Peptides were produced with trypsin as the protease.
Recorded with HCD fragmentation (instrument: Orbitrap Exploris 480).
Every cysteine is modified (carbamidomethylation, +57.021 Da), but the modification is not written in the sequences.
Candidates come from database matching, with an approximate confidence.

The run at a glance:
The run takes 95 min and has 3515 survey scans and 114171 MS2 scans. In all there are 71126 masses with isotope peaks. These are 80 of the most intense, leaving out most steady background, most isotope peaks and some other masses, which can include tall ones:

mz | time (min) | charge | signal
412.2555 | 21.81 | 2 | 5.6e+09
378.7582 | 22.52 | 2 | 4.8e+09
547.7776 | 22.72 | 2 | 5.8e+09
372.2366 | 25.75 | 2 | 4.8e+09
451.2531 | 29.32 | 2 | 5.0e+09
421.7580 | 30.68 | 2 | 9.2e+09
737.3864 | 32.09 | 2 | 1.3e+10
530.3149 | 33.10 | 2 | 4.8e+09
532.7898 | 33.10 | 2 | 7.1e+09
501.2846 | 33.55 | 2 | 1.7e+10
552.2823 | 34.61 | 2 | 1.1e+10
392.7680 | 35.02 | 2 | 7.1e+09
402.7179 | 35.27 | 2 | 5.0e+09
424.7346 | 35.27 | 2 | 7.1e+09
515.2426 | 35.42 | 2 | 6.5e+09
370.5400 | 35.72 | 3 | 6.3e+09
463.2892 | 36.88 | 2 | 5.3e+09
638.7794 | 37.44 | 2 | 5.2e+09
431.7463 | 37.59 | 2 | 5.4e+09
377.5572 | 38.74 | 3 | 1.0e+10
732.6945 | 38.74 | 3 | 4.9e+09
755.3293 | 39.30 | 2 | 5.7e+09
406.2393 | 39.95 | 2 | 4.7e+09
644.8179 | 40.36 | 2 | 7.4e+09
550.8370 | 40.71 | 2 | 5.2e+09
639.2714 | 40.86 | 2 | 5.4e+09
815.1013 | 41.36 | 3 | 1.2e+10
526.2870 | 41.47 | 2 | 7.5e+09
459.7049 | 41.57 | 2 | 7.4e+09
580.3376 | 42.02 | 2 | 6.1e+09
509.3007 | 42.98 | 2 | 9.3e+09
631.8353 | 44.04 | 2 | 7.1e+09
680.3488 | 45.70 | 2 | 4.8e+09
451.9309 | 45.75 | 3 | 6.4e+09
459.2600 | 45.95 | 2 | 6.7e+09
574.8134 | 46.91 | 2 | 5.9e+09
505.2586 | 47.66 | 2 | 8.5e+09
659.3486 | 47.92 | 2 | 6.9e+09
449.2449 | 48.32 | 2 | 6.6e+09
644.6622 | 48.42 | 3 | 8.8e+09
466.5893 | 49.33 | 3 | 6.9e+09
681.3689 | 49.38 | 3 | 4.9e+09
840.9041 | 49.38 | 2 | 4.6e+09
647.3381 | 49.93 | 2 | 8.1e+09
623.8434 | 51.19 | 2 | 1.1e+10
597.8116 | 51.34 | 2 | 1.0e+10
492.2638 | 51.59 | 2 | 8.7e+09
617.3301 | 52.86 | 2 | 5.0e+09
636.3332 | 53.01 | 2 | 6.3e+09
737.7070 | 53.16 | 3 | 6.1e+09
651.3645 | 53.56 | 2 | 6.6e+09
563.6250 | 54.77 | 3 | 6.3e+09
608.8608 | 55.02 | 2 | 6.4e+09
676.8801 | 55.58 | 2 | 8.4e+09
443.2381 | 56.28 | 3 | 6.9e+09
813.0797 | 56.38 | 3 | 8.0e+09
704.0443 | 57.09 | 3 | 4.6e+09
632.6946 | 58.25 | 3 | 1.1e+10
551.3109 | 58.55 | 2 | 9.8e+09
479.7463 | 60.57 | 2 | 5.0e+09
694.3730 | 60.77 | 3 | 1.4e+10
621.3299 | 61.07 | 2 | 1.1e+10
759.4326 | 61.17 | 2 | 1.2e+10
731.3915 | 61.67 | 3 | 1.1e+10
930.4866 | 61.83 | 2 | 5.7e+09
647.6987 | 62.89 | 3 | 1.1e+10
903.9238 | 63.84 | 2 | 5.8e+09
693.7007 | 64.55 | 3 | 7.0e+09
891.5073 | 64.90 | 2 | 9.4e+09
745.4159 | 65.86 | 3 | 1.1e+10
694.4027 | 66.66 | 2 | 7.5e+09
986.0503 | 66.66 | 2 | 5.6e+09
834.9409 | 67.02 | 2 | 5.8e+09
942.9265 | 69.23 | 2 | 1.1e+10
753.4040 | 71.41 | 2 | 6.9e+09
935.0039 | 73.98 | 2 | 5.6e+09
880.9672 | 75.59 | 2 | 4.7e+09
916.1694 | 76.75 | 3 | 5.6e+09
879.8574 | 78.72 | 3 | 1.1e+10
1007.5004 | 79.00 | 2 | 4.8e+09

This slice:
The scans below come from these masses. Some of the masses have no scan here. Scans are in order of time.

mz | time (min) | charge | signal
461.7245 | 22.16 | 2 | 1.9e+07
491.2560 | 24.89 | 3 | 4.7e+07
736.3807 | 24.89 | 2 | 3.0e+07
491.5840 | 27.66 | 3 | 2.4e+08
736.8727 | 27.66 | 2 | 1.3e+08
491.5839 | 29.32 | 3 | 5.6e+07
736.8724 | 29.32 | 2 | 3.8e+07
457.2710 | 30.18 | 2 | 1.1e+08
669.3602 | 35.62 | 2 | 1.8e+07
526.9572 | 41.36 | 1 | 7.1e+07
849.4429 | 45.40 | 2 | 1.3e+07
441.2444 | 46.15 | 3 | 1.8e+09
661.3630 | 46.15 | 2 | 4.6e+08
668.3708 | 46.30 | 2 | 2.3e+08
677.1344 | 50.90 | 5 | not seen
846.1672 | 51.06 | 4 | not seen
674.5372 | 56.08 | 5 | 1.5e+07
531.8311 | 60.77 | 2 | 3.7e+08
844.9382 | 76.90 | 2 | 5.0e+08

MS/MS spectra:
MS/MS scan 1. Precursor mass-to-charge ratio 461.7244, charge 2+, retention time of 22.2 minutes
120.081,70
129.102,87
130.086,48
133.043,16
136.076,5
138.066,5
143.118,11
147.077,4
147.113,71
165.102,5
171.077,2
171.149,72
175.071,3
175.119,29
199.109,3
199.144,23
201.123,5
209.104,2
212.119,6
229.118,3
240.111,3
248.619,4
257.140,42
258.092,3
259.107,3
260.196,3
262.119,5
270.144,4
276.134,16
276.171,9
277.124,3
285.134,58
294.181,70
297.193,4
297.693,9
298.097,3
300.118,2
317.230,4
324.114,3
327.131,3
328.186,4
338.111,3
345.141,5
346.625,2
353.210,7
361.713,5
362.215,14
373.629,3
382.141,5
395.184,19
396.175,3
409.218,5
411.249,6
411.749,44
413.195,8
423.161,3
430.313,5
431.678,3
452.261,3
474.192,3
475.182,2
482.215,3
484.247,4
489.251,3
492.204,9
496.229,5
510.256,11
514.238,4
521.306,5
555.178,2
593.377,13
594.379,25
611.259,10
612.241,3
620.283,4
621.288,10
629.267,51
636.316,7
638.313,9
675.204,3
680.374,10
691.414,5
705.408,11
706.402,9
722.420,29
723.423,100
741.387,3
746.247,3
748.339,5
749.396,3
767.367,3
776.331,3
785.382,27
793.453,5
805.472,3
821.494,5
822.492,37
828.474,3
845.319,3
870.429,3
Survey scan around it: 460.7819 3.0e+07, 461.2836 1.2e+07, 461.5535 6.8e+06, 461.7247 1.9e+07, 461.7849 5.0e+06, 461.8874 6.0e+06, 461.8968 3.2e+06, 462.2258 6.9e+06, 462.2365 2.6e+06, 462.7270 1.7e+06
Peak labels: 147.113 (y1) | 294.181 (y2) | 510.256 (y4) | 638.313 (y5) | 785.382 (y6) | 285.134 (b2) | 413.195 (b3) | 514.238 (b4) | 629.267 (b5) | 776.331 (b6) | 129.102 (y1-H2O) | 130.086 (y1-NH3) | 276.171 (y2-H2O) | 621.288 (y5-NH3) | 767.367 (y6-H2O) | 395.184 (b3-H2O) | 496.229 (b4-H2O) | 248.619 (b4-H2O^2) | 611.259 (b5-H2O) | 612.241 (b5-NH3) | 257.140 (a2) | 748.339 (a6) | 327.131 (internal-QTD-H2O) | 345.141 (internal-QTD) | 120.081 (immonium F)
Sequences that fit: {"HFQTDFK": 0.99}

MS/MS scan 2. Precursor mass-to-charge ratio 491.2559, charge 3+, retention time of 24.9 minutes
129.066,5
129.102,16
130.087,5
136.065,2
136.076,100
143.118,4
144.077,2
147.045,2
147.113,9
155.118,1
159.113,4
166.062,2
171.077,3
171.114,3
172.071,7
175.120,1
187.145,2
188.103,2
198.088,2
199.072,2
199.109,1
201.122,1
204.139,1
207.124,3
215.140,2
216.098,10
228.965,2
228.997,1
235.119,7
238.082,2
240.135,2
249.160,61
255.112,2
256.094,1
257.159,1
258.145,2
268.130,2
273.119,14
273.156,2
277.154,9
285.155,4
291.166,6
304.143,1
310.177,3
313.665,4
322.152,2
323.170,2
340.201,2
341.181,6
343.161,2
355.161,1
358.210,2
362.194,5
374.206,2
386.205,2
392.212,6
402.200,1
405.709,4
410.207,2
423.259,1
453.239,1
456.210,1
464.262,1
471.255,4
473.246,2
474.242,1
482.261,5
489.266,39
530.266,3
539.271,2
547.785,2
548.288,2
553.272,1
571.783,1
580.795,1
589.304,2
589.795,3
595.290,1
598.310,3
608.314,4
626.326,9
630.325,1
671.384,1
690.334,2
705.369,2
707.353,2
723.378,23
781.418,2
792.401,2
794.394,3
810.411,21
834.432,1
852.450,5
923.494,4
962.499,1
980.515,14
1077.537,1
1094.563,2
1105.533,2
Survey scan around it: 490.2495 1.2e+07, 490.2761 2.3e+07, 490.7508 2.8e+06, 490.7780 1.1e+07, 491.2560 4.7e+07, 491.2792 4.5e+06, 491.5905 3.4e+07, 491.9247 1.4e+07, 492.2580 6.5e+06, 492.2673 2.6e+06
Peak labels: 147.113 (y1) | 291.166 (y3) | 392.212 (y4) | 489.266 (y5) | 626.326 (y6) | 313.665 (y6^2) | 723.378 (y7) | 362.194 (y7^2) | 810.411 (y8) | 405.709 (y8^2) | 923.494 (y9) | 980.515 (y10) | 1094.563 (y11) | 547.785 (y11^2) | 598.310 (y12^2) | 277.154 (b2) | 129.102 (y1-H2O) | 130.087 (y1-NH3) | 273.156 (y3-H2O) | 374.206 (y4-H2O) | 471.255 (y5-H2O) | 608.314 (y6-H2O) | 705.369 (y7-H2O) | 792.401 (y8-H2O) | 962.499 (y10-H2O) | 1077.537 (y11-NH3) | 539.271 (y11-NH3^2) | 589.304 (y12-H2O^2) | 589.795 (y12-NH3^2) | 249.160 (a2) | 143.118 (internal-GL-CO) | 144.077 (internal-NG-CO) | 171.114 (internal-GL) | 172.071 (internal-NG) | 187.145 (internal-LT-CO) | 188.103 (internal-TN-CO) | 198.088 (internal-TN-H2O) | 199.109 (internal-PT) | 201.122 (internal-LS) | 207.124 (internal-PH-CO) | 215.140 (internal-LT) | 216.098 (internal-TN) | 235.119 (internal-PH) | 240.135 (internal-GLS-H2O) | 258.145 (internal-GLS) | 273.119 (internal-TNG) | 285.155 (internal-NGL) | 304.143 (internal-SPH-H2O) | 322.152 (internal-SPH) | 343.161 (internal-PTGS) | 386.205 (internal-LTNG) | 136.076 (immonium Y) | 548.288 (y11^2 isotope)
Sequences that fit: {"YLTNGLSPHPTGSK": 0.99}

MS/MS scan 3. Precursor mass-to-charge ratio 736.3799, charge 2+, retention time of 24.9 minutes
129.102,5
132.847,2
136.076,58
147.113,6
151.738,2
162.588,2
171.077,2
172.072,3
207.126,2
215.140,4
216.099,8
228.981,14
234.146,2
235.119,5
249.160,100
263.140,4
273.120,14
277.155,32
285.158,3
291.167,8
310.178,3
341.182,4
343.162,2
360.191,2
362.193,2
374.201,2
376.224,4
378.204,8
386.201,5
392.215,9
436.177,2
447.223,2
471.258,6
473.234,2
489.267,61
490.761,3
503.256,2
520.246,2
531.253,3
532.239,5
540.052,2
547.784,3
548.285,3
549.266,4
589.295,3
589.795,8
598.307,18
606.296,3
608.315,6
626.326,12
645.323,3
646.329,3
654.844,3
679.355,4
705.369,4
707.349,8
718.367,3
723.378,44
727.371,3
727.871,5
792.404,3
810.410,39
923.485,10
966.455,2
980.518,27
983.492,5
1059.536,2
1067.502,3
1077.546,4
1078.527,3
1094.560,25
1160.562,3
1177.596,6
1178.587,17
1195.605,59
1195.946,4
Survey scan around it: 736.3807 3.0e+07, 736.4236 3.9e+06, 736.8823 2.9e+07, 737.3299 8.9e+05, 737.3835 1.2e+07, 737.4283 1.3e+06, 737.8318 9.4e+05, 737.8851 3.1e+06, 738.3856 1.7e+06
The same neutral mass as scan 2, at another charge and at about the same time. Shared peaks include that scan's y6, y7, y7^2, y8, y10, y11, y11^2 and y12^2.
Peak labels: 147.113 (y1) | 234.146 (y2) | 291.167 (y3) | 392.215 (y4) | 489.267 (y5) | 626.326 (y6) | 723.378 (y7) | 362.193 (y7^2) | 810.410 (y8) | 980.518 (y10) | 490.761 (y10^2) | 1094.560 (y11) | 547.784 (y11^2) | 1195.605 (y12) | 598.307 (y12^2) | 654.844 (y13^2) | 277.155 (b2) | 378.204 (b3) | 549.266 (b5) | 983.492 (b9) | 129.102 (y1-H2O) | 374.201 (y4-H2O) | 471.258 (y5-H2O) | 608.315 (y6-H2O) | 705.369 (y7-H2O) | 792.404 (y8-H2O) | 1177.596 (y12-H2O) | 1178.587 (y12-NH3) | 589.795 (y12-NH3^2) | 360.191 (b3-H2O) | 531.253 (b5-H2O) | 532.239 (b5-NH3) | 645.323 (b6-NH3) | 249.160 (a2) | 727.371 (precursor-H2O^2) | 727.871 (precursor-NH3^2) | 172.072 (internal-NG) | 207.126 (internal-PH-CO) | 215.140 (internal-LT) | 216.099 (internal-TN) | 235.119 (internal-PH) | 273.120 (internal-TNG) | 285.158 (internal-NGL) | 343.162 (internal-PTGS) | 386.201 (internal-LTNG) | 136.076 (immonium Y) | 548.285 (y11^2 isotope)
Sequences that fit: {"YLTNGLSPHPTGSK": 0.99}

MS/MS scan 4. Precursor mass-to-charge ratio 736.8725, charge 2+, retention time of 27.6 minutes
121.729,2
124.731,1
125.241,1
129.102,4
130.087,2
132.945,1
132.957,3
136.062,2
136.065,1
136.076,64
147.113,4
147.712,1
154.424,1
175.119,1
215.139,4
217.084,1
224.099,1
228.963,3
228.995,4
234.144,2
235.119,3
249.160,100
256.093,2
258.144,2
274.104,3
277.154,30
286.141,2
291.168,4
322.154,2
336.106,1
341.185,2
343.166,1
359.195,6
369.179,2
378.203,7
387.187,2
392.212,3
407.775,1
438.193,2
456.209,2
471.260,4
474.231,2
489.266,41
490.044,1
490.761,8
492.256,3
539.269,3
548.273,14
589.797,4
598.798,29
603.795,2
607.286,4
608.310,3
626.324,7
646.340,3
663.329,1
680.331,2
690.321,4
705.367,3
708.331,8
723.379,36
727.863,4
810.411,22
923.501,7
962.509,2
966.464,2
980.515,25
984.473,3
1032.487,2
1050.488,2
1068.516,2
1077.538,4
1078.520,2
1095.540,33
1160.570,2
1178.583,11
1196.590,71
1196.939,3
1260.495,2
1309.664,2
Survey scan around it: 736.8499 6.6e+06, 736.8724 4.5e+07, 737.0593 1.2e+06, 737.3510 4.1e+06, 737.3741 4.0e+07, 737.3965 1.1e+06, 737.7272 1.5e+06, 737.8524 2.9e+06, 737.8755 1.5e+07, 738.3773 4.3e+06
Relative to scan 2, this peptide measures about 0.98 Da heavier. Recurring here: scan 2's y3, y4, y5, y6, y7, y8, y9 and y10. Shifted by that mass, divided by the ion's charge: scan 2's y11 to 1095.540, y11^2 to 548.273, y12^2 to 598.798.
Peak labels: 147.113 (y1) | 234.144 (y2) | 291.168 (y3) | 392.212 (y4) | 489.266 (y5) | 626.324 (y6) | 723.379 (y7) | 810.411 (y8) | 923.501 (y9) | 980.515 (y10) | 490.761 (y10^2) | 1095.540 (y11) | 548.273 (y11^2) | 1196.590 (y12) | 598.798 (y12^2) | 1309.664 (y13) | 277.154 (b2) | 378.203 (b3) | 663.329 (b6) | 984.473 (b9) | 129.102 (y1-H2O) | 130.087 (y1-NH3) | 471.260 (y5-H2O) | 608.310 (y6-H2O) | 705.367 (y7-H2O) | 962.509 (y10-H2O) | 1077.538 (y11-H2O) | 1078.520 (y11-NH3) | 539.269 (y11-H2O^2) | 1178.583 (y12-H2O) | 589.797 (y12-H2O^2) | 646.340 (y13-H2O^2) | 966.464 (b9-H2O) | 249.160 (a2) | 727.863 (precursor-H2O^2) | 215.139 (internal-LT) | 235.119 (internal-PH) | 256.093 (internal-TN(deam)G-H2O) | 258.144 (internal-GLS) | 274.104 (internal-TN(deam)G) | 286.141 (internal-N(deam)GL) | 387.187 (internal-LTN(deam)G) | 136.076 (immonium Y)
Sequences that fit: {"YLTN(deam)GLSPHPTGSK": 0.99}

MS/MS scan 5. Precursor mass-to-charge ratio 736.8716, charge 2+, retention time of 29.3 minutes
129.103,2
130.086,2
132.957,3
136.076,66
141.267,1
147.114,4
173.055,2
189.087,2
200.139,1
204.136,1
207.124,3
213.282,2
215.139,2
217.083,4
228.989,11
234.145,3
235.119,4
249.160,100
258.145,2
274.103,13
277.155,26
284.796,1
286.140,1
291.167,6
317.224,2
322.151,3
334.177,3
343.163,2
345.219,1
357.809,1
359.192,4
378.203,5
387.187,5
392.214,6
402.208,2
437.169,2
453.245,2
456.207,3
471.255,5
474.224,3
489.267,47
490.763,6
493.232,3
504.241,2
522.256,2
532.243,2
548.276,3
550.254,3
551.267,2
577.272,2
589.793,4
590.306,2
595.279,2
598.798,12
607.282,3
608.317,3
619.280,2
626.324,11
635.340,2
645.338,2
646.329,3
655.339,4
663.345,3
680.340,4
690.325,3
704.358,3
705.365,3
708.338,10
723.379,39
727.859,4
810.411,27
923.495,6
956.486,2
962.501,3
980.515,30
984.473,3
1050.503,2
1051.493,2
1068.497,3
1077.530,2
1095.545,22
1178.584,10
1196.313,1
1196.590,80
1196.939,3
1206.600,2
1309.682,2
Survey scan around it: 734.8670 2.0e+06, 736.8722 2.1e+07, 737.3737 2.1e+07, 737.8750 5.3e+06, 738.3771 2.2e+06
The same precursor as scan 4, but 2 min later. The peaks in common include scan 4's y9, y10, y10^2, y11, y11^2, y12, y12^2 and y13.
Peak labels: 147.114 (y1) | 234.145 (y2) | 291.167 (y3) | 392.214 (y4) | 489.267 (y5) | 626.324 (y6) | 723.379 (y7) | 810.411 (y8) | 923.495 (y9) | 980.515 (y10) | 490.763 (y10^2) | 1095.545 (y11) | 548.276 (y11^2) | 1196.590 (y12) | 598.798 (y12^2) | 1309.682 (y13) | 655.339 (y13^2) | 277.155 (b2) | 378.203 (b3) | 493.232 (b4) | 550.254 (b5) | 984.473 (b9) | 129.103 (y1-H2O) | 130.086 (y1-NH3) | 471.255 (y5-H2O) | 608.317 (y6-H2O) | 705.365 (y7-H2O) | 453.245 (y9-H2O^2) | 962.501 (y10-H2O) | 1077.530 (y11-H2O) | 1178.584 (y12-H2O) | 589.793 (y12-H2O^2) | 646.329 (y13-H2O^2) | 532.243 (b5-H2O) | 249.160 (a2) | 522.256 (a5) | 956.486 (a9) | 727.859 (precursor-H2O^2) | 173.055 (internal-N(deam)G) | 189.087 (internal-TN(deam)-CO) | 207.124 (internal-PH-CO) | 215.139 (internal-LT) | 217.083 (internal-TN(deam)) | 235.119 (internal-PH) | 258.145 (internal-GLS) | 274.103 (internal-TN(deam)G) | 286.140 (internal-N(deam)GL) | 322.151 (internal-SPH) | 343.163 (internal-PTGS) | 387.187 (internal-LTN(deam)G) | 577.272 (internal-PHPTGS) | 136.076 (immonium Y)
Sequences that fit: {"YLTN(deam)GLSPHPTGSK": 0.99}

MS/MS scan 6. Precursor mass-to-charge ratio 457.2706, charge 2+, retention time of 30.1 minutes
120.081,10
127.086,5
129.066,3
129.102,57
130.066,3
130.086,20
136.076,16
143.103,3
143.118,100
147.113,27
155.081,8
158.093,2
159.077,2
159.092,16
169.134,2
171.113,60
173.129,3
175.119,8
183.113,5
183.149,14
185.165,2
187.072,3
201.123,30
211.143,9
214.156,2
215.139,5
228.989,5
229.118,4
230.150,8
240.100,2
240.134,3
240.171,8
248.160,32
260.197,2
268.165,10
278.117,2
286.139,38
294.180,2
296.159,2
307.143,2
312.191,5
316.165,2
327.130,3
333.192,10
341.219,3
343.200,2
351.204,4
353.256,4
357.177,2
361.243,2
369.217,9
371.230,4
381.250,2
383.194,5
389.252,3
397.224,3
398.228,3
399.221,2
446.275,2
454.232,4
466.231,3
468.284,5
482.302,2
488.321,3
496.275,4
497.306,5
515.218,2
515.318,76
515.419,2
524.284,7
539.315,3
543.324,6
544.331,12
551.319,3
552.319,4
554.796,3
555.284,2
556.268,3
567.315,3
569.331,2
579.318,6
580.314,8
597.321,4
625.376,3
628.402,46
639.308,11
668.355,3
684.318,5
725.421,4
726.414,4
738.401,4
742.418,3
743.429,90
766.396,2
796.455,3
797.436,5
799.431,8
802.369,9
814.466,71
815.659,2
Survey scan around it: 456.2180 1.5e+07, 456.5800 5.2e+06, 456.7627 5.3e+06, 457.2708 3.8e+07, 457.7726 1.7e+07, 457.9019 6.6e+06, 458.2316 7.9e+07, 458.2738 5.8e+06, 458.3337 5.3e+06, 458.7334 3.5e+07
Peak labels: 147.113 (y1) | 248.160 (y2) | 361.243 (y3) | 515.318 (y5) | 628.402 (y6) | 743.429 (y7) | 814.466 (y8) | 171.113 (b2) | 286.139 (b3) | 399.221 (b4) | 129.102 (y1-H2O) | 130.086 (y1-NH3) | 230.150 (y2-H2O) | 497.306 (y5-H2O) | 725.421 (y7-H2O) | 796.455 (y8-H2O) | 797.436 (y8-NH3) | 143.118 (a2) | 371.230 (a4) | 127.086 (internal-GP-CO) | 155.081 (internal-GP) | 159.077 (internal-AD-CO) | 183.149 (internal-PI-CO) | 187.072 (internal-AD) | 201.123 (internal-DI-CO) | 211.143 (internal-PI) | 215.139 (internal-IT) | 229.118 (internal-DI) | 268.165 (internal-IGP) | 294.180 (internal-PIT-H2O) | 312.191 (internal-PIT) | 357.177 (internal-ADIG) | 381.250 (internal-IGPI) | 383.194 (internal-DIGP)
Sequences that fit: {"VADIGPITK": 0.98}

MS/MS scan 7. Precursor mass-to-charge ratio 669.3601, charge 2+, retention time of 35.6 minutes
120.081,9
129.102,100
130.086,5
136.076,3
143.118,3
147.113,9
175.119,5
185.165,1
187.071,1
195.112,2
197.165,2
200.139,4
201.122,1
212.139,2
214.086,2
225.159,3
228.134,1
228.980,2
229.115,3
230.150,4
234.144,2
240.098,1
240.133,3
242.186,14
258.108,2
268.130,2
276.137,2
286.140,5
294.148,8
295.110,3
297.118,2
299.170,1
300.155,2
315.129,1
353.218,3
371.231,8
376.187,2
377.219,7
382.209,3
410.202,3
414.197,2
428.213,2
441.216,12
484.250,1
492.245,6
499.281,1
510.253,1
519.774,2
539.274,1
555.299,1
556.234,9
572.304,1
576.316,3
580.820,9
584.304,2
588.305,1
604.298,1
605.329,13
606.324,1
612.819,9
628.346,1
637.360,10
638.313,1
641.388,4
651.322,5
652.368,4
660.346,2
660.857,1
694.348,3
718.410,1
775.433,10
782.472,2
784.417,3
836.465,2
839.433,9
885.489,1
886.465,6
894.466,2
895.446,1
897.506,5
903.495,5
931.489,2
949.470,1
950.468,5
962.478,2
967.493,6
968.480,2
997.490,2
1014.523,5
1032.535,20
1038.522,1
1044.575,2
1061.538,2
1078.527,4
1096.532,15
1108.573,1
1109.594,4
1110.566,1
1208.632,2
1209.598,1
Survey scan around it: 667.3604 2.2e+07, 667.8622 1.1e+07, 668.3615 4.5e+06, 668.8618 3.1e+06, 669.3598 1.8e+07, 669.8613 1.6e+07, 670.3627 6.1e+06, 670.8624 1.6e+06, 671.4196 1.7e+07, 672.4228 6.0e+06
Peak labels: none
Sequences that fit: unassigned

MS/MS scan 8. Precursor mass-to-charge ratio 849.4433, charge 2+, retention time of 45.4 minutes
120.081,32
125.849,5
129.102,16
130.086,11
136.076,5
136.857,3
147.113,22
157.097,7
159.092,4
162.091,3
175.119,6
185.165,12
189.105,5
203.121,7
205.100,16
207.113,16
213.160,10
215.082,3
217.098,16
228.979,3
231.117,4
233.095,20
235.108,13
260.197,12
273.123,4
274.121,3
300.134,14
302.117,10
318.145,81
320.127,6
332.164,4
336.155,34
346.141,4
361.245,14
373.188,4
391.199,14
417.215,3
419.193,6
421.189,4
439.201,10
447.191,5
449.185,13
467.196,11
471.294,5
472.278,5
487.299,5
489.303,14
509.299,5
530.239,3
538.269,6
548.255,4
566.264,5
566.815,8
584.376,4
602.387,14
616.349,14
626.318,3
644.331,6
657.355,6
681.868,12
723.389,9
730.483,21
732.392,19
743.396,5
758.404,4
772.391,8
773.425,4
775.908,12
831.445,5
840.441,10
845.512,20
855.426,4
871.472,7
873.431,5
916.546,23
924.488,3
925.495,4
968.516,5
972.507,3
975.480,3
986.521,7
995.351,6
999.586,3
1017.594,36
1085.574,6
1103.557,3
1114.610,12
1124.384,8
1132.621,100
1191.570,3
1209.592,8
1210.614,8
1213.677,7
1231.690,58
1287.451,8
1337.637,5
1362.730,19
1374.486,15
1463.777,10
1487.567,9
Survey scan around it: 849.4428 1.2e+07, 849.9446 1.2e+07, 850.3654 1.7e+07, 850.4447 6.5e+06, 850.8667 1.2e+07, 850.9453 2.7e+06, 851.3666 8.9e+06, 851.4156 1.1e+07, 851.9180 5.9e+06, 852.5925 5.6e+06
Peak labels: none
Sequences that fit: no reliable match

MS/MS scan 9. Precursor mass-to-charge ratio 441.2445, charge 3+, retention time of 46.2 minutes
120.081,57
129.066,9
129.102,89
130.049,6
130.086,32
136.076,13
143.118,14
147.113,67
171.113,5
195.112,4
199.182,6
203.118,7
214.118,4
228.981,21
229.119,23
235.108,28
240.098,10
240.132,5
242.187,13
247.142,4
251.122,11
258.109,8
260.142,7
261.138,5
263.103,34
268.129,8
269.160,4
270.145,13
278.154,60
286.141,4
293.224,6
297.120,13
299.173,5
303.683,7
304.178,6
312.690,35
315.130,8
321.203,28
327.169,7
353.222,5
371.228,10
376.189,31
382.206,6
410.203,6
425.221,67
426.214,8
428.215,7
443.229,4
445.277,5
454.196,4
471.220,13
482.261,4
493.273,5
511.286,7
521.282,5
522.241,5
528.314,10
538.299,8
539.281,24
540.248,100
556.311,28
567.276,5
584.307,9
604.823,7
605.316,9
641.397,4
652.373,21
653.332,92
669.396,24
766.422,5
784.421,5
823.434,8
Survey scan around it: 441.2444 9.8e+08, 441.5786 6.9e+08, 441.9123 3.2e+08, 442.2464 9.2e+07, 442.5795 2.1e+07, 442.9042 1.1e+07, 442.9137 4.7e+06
Peak labels: none
Sequences that fit: not identified

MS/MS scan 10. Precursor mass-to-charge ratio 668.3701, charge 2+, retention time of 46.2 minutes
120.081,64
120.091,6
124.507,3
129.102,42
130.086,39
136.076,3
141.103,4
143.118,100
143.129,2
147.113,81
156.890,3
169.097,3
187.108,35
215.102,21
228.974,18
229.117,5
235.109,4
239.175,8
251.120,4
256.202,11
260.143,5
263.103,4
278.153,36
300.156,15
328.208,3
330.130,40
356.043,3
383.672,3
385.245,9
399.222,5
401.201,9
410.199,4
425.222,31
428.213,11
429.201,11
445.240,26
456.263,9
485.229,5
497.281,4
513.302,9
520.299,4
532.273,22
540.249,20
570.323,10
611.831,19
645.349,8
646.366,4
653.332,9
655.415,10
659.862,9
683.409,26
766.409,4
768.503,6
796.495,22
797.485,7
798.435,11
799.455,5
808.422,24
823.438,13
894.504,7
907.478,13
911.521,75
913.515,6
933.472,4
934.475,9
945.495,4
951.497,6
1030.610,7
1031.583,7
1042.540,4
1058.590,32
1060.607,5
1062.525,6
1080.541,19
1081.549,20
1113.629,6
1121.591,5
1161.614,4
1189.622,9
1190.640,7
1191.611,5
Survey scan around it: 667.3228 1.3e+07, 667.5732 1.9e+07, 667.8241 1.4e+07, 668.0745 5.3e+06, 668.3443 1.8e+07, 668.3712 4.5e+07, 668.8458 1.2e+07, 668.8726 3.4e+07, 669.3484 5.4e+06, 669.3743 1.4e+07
Peak labels: none
Sequences that fit: no peptide assigned

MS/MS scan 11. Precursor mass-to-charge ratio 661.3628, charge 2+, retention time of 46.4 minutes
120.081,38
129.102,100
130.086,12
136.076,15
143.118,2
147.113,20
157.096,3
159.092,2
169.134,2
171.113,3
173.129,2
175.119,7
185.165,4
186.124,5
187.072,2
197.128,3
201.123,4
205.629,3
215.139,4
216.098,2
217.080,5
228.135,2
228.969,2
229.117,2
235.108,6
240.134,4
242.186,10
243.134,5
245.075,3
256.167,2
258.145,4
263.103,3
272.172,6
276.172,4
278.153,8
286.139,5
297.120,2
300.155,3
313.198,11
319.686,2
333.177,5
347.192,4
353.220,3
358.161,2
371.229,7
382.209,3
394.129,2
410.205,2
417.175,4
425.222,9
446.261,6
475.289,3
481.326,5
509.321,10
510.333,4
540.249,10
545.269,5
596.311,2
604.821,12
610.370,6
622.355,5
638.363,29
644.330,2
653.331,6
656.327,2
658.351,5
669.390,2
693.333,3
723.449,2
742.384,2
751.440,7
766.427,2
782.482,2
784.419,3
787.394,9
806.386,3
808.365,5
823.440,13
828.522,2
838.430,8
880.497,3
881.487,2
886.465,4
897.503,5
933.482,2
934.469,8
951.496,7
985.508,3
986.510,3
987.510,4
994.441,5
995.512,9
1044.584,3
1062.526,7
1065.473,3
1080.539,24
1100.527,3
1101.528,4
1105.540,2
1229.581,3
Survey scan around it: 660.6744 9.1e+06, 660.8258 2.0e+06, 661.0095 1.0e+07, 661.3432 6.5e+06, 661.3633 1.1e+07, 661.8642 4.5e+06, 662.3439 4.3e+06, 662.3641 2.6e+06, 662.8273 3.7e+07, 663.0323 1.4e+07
Peak labels: none
Sequences that fit: no reliable match

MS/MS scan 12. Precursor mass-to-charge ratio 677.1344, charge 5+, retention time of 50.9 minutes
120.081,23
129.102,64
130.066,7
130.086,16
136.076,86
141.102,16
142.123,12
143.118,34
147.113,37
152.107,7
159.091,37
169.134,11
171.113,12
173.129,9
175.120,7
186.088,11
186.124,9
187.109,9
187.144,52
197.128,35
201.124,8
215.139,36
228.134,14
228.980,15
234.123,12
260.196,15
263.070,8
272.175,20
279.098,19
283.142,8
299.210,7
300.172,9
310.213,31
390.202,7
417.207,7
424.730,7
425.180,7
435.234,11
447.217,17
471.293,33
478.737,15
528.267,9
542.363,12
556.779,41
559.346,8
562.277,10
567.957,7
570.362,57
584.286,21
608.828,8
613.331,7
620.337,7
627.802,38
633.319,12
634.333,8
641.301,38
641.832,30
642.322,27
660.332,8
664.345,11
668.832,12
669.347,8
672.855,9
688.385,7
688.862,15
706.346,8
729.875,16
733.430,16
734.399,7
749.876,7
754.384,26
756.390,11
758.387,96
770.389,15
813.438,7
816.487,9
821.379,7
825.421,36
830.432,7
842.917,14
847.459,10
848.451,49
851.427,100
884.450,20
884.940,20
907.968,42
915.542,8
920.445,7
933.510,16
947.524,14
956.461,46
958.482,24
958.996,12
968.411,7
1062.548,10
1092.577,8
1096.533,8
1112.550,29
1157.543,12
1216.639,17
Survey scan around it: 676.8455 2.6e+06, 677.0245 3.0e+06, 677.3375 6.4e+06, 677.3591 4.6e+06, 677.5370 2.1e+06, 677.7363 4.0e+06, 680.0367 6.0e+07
Peak labels: 147.113 (y1) | 390.202 (y3) | 447.217 (y4) | 584.286 (y5) | 641.301 (y6) | 754.384 (y7) | 825.421 (y8) | 956.461 (y9) | 478.737 (y9^2) | 528.267 (y10^2) | 1112.550 (y11) | 556.779 (y11^2) | 613.331 (y12^2) | 641.832 (y13^2) | 471.293 (b5) | 570.362 (b6) | 733.430 (b7) | 848.451 (b8) | 424.730 (b8^2) | 947.524 (b9) | 1062.548 (b10) | 688.862 (b13^2) | 770.389 (b14^2) | 884.450 (b16^2) | 129.102 (y1-H2O) | 130.086 (y1-NH3) | 130.066 (y2-NH3^2) | 633.319 (y13-NH3^2) | 668.832 (y14-NH3^2) | 197.128 (b2-NH3) | 830.432 (b8-H2O) | 542.363 (a6) | 228.134 (internal-GIG) | 136.076 (immonium Y)
Sequences that fit: {"AK(me)GSLVYDVDGKEYIDM(ox)NAGIGVMALGHGNEK": 0.85}

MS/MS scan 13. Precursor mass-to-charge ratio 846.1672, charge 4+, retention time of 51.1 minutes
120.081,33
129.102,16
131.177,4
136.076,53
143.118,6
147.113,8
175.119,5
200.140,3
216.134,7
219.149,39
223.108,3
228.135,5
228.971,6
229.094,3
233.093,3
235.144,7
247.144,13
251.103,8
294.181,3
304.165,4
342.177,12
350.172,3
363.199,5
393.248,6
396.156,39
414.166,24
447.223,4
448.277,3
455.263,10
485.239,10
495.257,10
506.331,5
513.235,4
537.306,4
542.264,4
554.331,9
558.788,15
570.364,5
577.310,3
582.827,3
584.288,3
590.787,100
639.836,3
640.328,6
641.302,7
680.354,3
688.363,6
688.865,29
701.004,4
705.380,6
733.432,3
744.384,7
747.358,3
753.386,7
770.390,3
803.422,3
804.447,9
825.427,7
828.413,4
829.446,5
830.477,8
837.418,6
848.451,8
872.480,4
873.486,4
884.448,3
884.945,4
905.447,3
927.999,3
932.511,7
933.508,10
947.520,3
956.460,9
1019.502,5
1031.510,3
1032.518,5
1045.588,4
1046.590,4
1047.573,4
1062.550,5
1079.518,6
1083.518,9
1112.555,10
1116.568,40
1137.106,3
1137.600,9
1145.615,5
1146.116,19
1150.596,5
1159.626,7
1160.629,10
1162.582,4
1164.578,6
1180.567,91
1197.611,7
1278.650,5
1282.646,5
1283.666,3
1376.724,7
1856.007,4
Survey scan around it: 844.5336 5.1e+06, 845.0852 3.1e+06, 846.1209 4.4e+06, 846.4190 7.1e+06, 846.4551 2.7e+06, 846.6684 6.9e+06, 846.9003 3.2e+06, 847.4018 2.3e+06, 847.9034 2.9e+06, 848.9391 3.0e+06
Same neutral mass as scan 12, in a different charge state and at about the same time. Shared peaks include that scan's b16^2, y1, y4, y5, y6, y8, y9 and y11.
Peak labels: 147.113 (y1) | 447.223 (y4) | 584.288 (y5) | 641.302 (y6) | 825.427 (y8) | 956.460 (y9) | 1112.555 (y11) | 1282.646 (y13) | 828.413 (y31^4) | 570.364 (b6) | 733.432 (b7) | 848.451 (b8) | 947.520 (b9) | 1062.550 (b10) | 1376.724 (b13) | 688.865 (b13^2) | 770.390 (b14^2) | 884.448 (b16^2) | 129.102 (y1-H2O) | 680.354 (b13-NH3^2) | 136.076 (immonium Y) | 884.945 (b16^2 isotope)
Sequences that fit: {"AK(me)GSLVYDVDGKEYIDM(ox)NAGIGVMALGHGNEK": 0.55}

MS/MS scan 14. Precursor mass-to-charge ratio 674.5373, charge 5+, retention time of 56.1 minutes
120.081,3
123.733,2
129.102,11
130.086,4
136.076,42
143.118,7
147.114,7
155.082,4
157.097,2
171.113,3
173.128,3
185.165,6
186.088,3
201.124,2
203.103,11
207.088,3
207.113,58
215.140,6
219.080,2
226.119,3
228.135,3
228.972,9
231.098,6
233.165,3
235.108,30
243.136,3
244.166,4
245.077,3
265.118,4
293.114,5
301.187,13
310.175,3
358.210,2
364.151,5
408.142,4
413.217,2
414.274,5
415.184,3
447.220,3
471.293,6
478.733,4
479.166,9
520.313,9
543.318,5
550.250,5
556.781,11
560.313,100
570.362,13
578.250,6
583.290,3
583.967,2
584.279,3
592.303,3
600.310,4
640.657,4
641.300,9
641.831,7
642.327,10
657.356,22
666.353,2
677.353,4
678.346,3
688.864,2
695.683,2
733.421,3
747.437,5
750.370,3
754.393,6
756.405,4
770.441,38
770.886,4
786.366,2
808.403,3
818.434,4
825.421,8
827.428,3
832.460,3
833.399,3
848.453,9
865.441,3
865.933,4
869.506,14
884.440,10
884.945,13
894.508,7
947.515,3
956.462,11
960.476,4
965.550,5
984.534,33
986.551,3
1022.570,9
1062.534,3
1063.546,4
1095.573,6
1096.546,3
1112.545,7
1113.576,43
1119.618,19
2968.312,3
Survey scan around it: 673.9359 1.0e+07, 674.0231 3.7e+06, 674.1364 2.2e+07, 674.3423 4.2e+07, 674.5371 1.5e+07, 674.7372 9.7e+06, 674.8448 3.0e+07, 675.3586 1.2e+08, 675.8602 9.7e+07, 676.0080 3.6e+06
Peak labels: 147.114 (y1) | 447.220 (y4) | 584.279 (y5) | 641.300 (y6) | 754.393 (y7) | 825.421 (y8) | 413.217 (y8^2) | 956.462 (y9) | 478.733 (y9^2) | 1112.545 (y11) | 556.781 (y11^2) | 641.831 (y13^2) | 677.353 (y14^2) | 129.102 (y1-H2O) | 130.086 (y1-NH3) | 808.403 (y8-NH3) | 120.081 (b3-H2O^2) | 136.076 (immonium Y) | 642.327 (y13^2 isotope)
Sequences that fit: {"AKGSLVYDVDGKEYIDM(ox)NAGIGVMALGHGNEK isolated at M+1": 0.85, "AKGSLVYDVDGKEYIDM(ox)N(deam)AGIGVMALGHGNEK": 0.05}
A deamidated peptide is hard to tell from a heavier isotope of the unmodified one.

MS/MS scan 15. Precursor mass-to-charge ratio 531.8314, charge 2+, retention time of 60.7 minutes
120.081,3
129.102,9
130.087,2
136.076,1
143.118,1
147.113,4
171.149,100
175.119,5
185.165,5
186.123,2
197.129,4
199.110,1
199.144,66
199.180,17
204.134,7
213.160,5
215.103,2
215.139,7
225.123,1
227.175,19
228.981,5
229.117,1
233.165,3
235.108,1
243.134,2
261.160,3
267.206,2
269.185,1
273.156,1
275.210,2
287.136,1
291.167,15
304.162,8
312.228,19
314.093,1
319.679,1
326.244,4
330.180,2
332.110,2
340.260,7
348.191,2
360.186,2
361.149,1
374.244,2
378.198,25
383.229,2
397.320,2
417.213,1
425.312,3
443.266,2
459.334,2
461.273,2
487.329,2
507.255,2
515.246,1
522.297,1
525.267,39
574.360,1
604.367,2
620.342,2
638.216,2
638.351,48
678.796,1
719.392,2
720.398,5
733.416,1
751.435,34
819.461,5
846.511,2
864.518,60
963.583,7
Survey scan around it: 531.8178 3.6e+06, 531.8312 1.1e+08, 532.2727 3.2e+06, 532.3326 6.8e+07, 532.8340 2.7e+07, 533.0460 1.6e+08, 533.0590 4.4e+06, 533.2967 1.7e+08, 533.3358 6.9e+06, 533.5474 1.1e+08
Peak labels: 147.113 (y1) | 204.134 (y2) | 291.167 (y3) | 378.198 (y4) | 525.267 (y5) | 638.351 (y6) | 319.679 (y6^2) | 751.435 (y7) | 864.518 (y8) | 963.583 (y9) | 199.144 (b2) | 312.228 (b3) | 425.312 (b4) | 129.102 (y1-H2O) | 130.087 (y1-NH3) | 186.123 (y2-H2O) | 273.156 (y3-H2O) | 360.186 (y4-H2O) | 507.255 (y5-H2O) | 620.342 (y6-H2O) | 846.511 (y8-H2O) | 171.149 (a2) | 397.320 (a4) | 185.165 (internal-VL-CO) | 199.180 (internal-LL-CO) | 213.160 (internal-VL) | 227.175 (internal-LL) | 233.165 (internal-IF-CO) | 235.108 (internal-FS) | 261.160 (internal-IF) | 326.244 (internal-VLL) | 330.180 (internal-IFS-H2O) | 340.260 (internal-LLI) | 348.191 (internal-IFS) | 374.244 (internal-LIF) | 461.273 (internal-LIFS) | 487.329 (internal-LLIF) | 120.081 (immonium F)
Sequences that fit: {"VVLLIFSSGK": 0.99}

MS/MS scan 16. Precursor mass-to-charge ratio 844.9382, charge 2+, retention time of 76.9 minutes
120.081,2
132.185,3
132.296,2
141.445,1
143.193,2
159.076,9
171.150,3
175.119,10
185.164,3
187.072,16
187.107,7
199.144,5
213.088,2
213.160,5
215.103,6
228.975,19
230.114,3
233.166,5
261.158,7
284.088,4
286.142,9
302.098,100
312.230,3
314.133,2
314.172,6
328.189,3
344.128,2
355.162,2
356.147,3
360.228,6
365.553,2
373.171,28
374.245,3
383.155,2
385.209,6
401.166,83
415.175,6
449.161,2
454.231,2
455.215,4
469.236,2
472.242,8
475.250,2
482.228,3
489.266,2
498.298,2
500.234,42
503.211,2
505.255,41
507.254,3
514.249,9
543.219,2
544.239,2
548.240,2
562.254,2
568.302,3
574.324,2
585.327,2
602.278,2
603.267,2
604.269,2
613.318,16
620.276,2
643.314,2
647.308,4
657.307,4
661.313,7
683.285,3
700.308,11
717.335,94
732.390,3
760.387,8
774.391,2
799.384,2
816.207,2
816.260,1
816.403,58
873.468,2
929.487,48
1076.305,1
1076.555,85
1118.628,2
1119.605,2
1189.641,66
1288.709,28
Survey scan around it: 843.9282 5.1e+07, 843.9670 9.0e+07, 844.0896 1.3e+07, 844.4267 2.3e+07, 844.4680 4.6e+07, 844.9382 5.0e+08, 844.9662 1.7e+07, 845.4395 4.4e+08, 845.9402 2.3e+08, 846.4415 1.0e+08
Peak labels: 175.119 (y1) | 505.255 (y4) | 620.276 (y5) | 717.335 (y6) | 816.403 (y7) | 929.487 (y8) | 1076.555 (y9) | 1189.641 (y10) | 1288.709 (y11) | 187.072 (b2) | 302.098 (b3) | 401.166 (b4) | 500.234 (b5) | 613.318 (b6) | 760.387 (b7) | 873.468 (b8) | 700.308 (y6-NH3) | 284.088 (b3-H2O) | 383.155 (b4-H2O) | 482.228 (b5-H2O) | 159.076 (a2) | 373.171 (a4) | 472.242 (a5) | 585.327 (a6) | 732.390 (a7) | 171.150 (internal-VV-CO) | 185.164 (internal-VI-CO) | 187.107 (internal-DV-CO) | 199.144 (internal-VV) | 213.088 (internal-PD) | 213.160 (internal-VI) | 215.103 (internal-DV) | 233.166 (internal-IF-CO) | 261.158 (internal-IF) | 286.142 (internal-ADV) | 312.230 (internal-VVI) | 314.172 (internal-DVV) | 344.128 (internal-PDM) | 360.228 (internal-VIF) | 374.245 (internal-IFL) | 385.209 (internal-ADVV) | 543.219 (internal-PDMAQ) | 120.081 (immonium F)
Sequences that fit: {"DADVVIFLVPDMAQR": 0.99}

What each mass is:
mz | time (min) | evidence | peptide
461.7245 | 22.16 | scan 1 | HFQTDFK
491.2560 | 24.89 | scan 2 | YLTNGLSPHPTGSK
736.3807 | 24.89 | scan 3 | YLTNGLSPHPTGSK
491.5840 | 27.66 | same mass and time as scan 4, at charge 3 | YLTN(deam)GLSPHPTGSK
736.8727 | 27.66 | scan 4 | YLTN(deam)GLSPHPTGSK
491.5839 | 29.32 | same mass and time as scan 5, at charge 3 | YLTN(deam)GLSPHPTGSK
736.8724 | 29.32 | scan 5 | YLTN(deam)GLSPHPTGSK
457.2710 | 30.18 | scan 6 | VADIGPITK
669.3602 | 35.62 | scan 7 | unassigned
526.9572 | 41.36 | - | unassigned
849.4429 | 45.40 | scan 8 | unassigned
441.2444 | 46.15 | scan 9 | unassigned
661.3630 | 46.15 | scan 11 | unassigned
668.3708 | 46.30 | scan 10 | unassigned
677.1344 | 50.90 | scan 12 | AK(me)GSLVYDVDGKEYIDM(ox)NAGIGVMALGHGNEK
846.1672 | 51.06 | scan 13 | AK(me)GSLVYDVDGKEYIDM(ox)NAGIGVMALGHGNEK (uncertain)
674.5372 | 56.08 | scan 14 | AKGSLVYDVDGKEYIDM(ox)NAGIGVMALGHGNEK isolated at M+1
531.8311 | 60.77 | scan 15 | VVLLIFSSGK
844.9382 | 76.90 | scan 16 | DADVVIFLVPDMAQR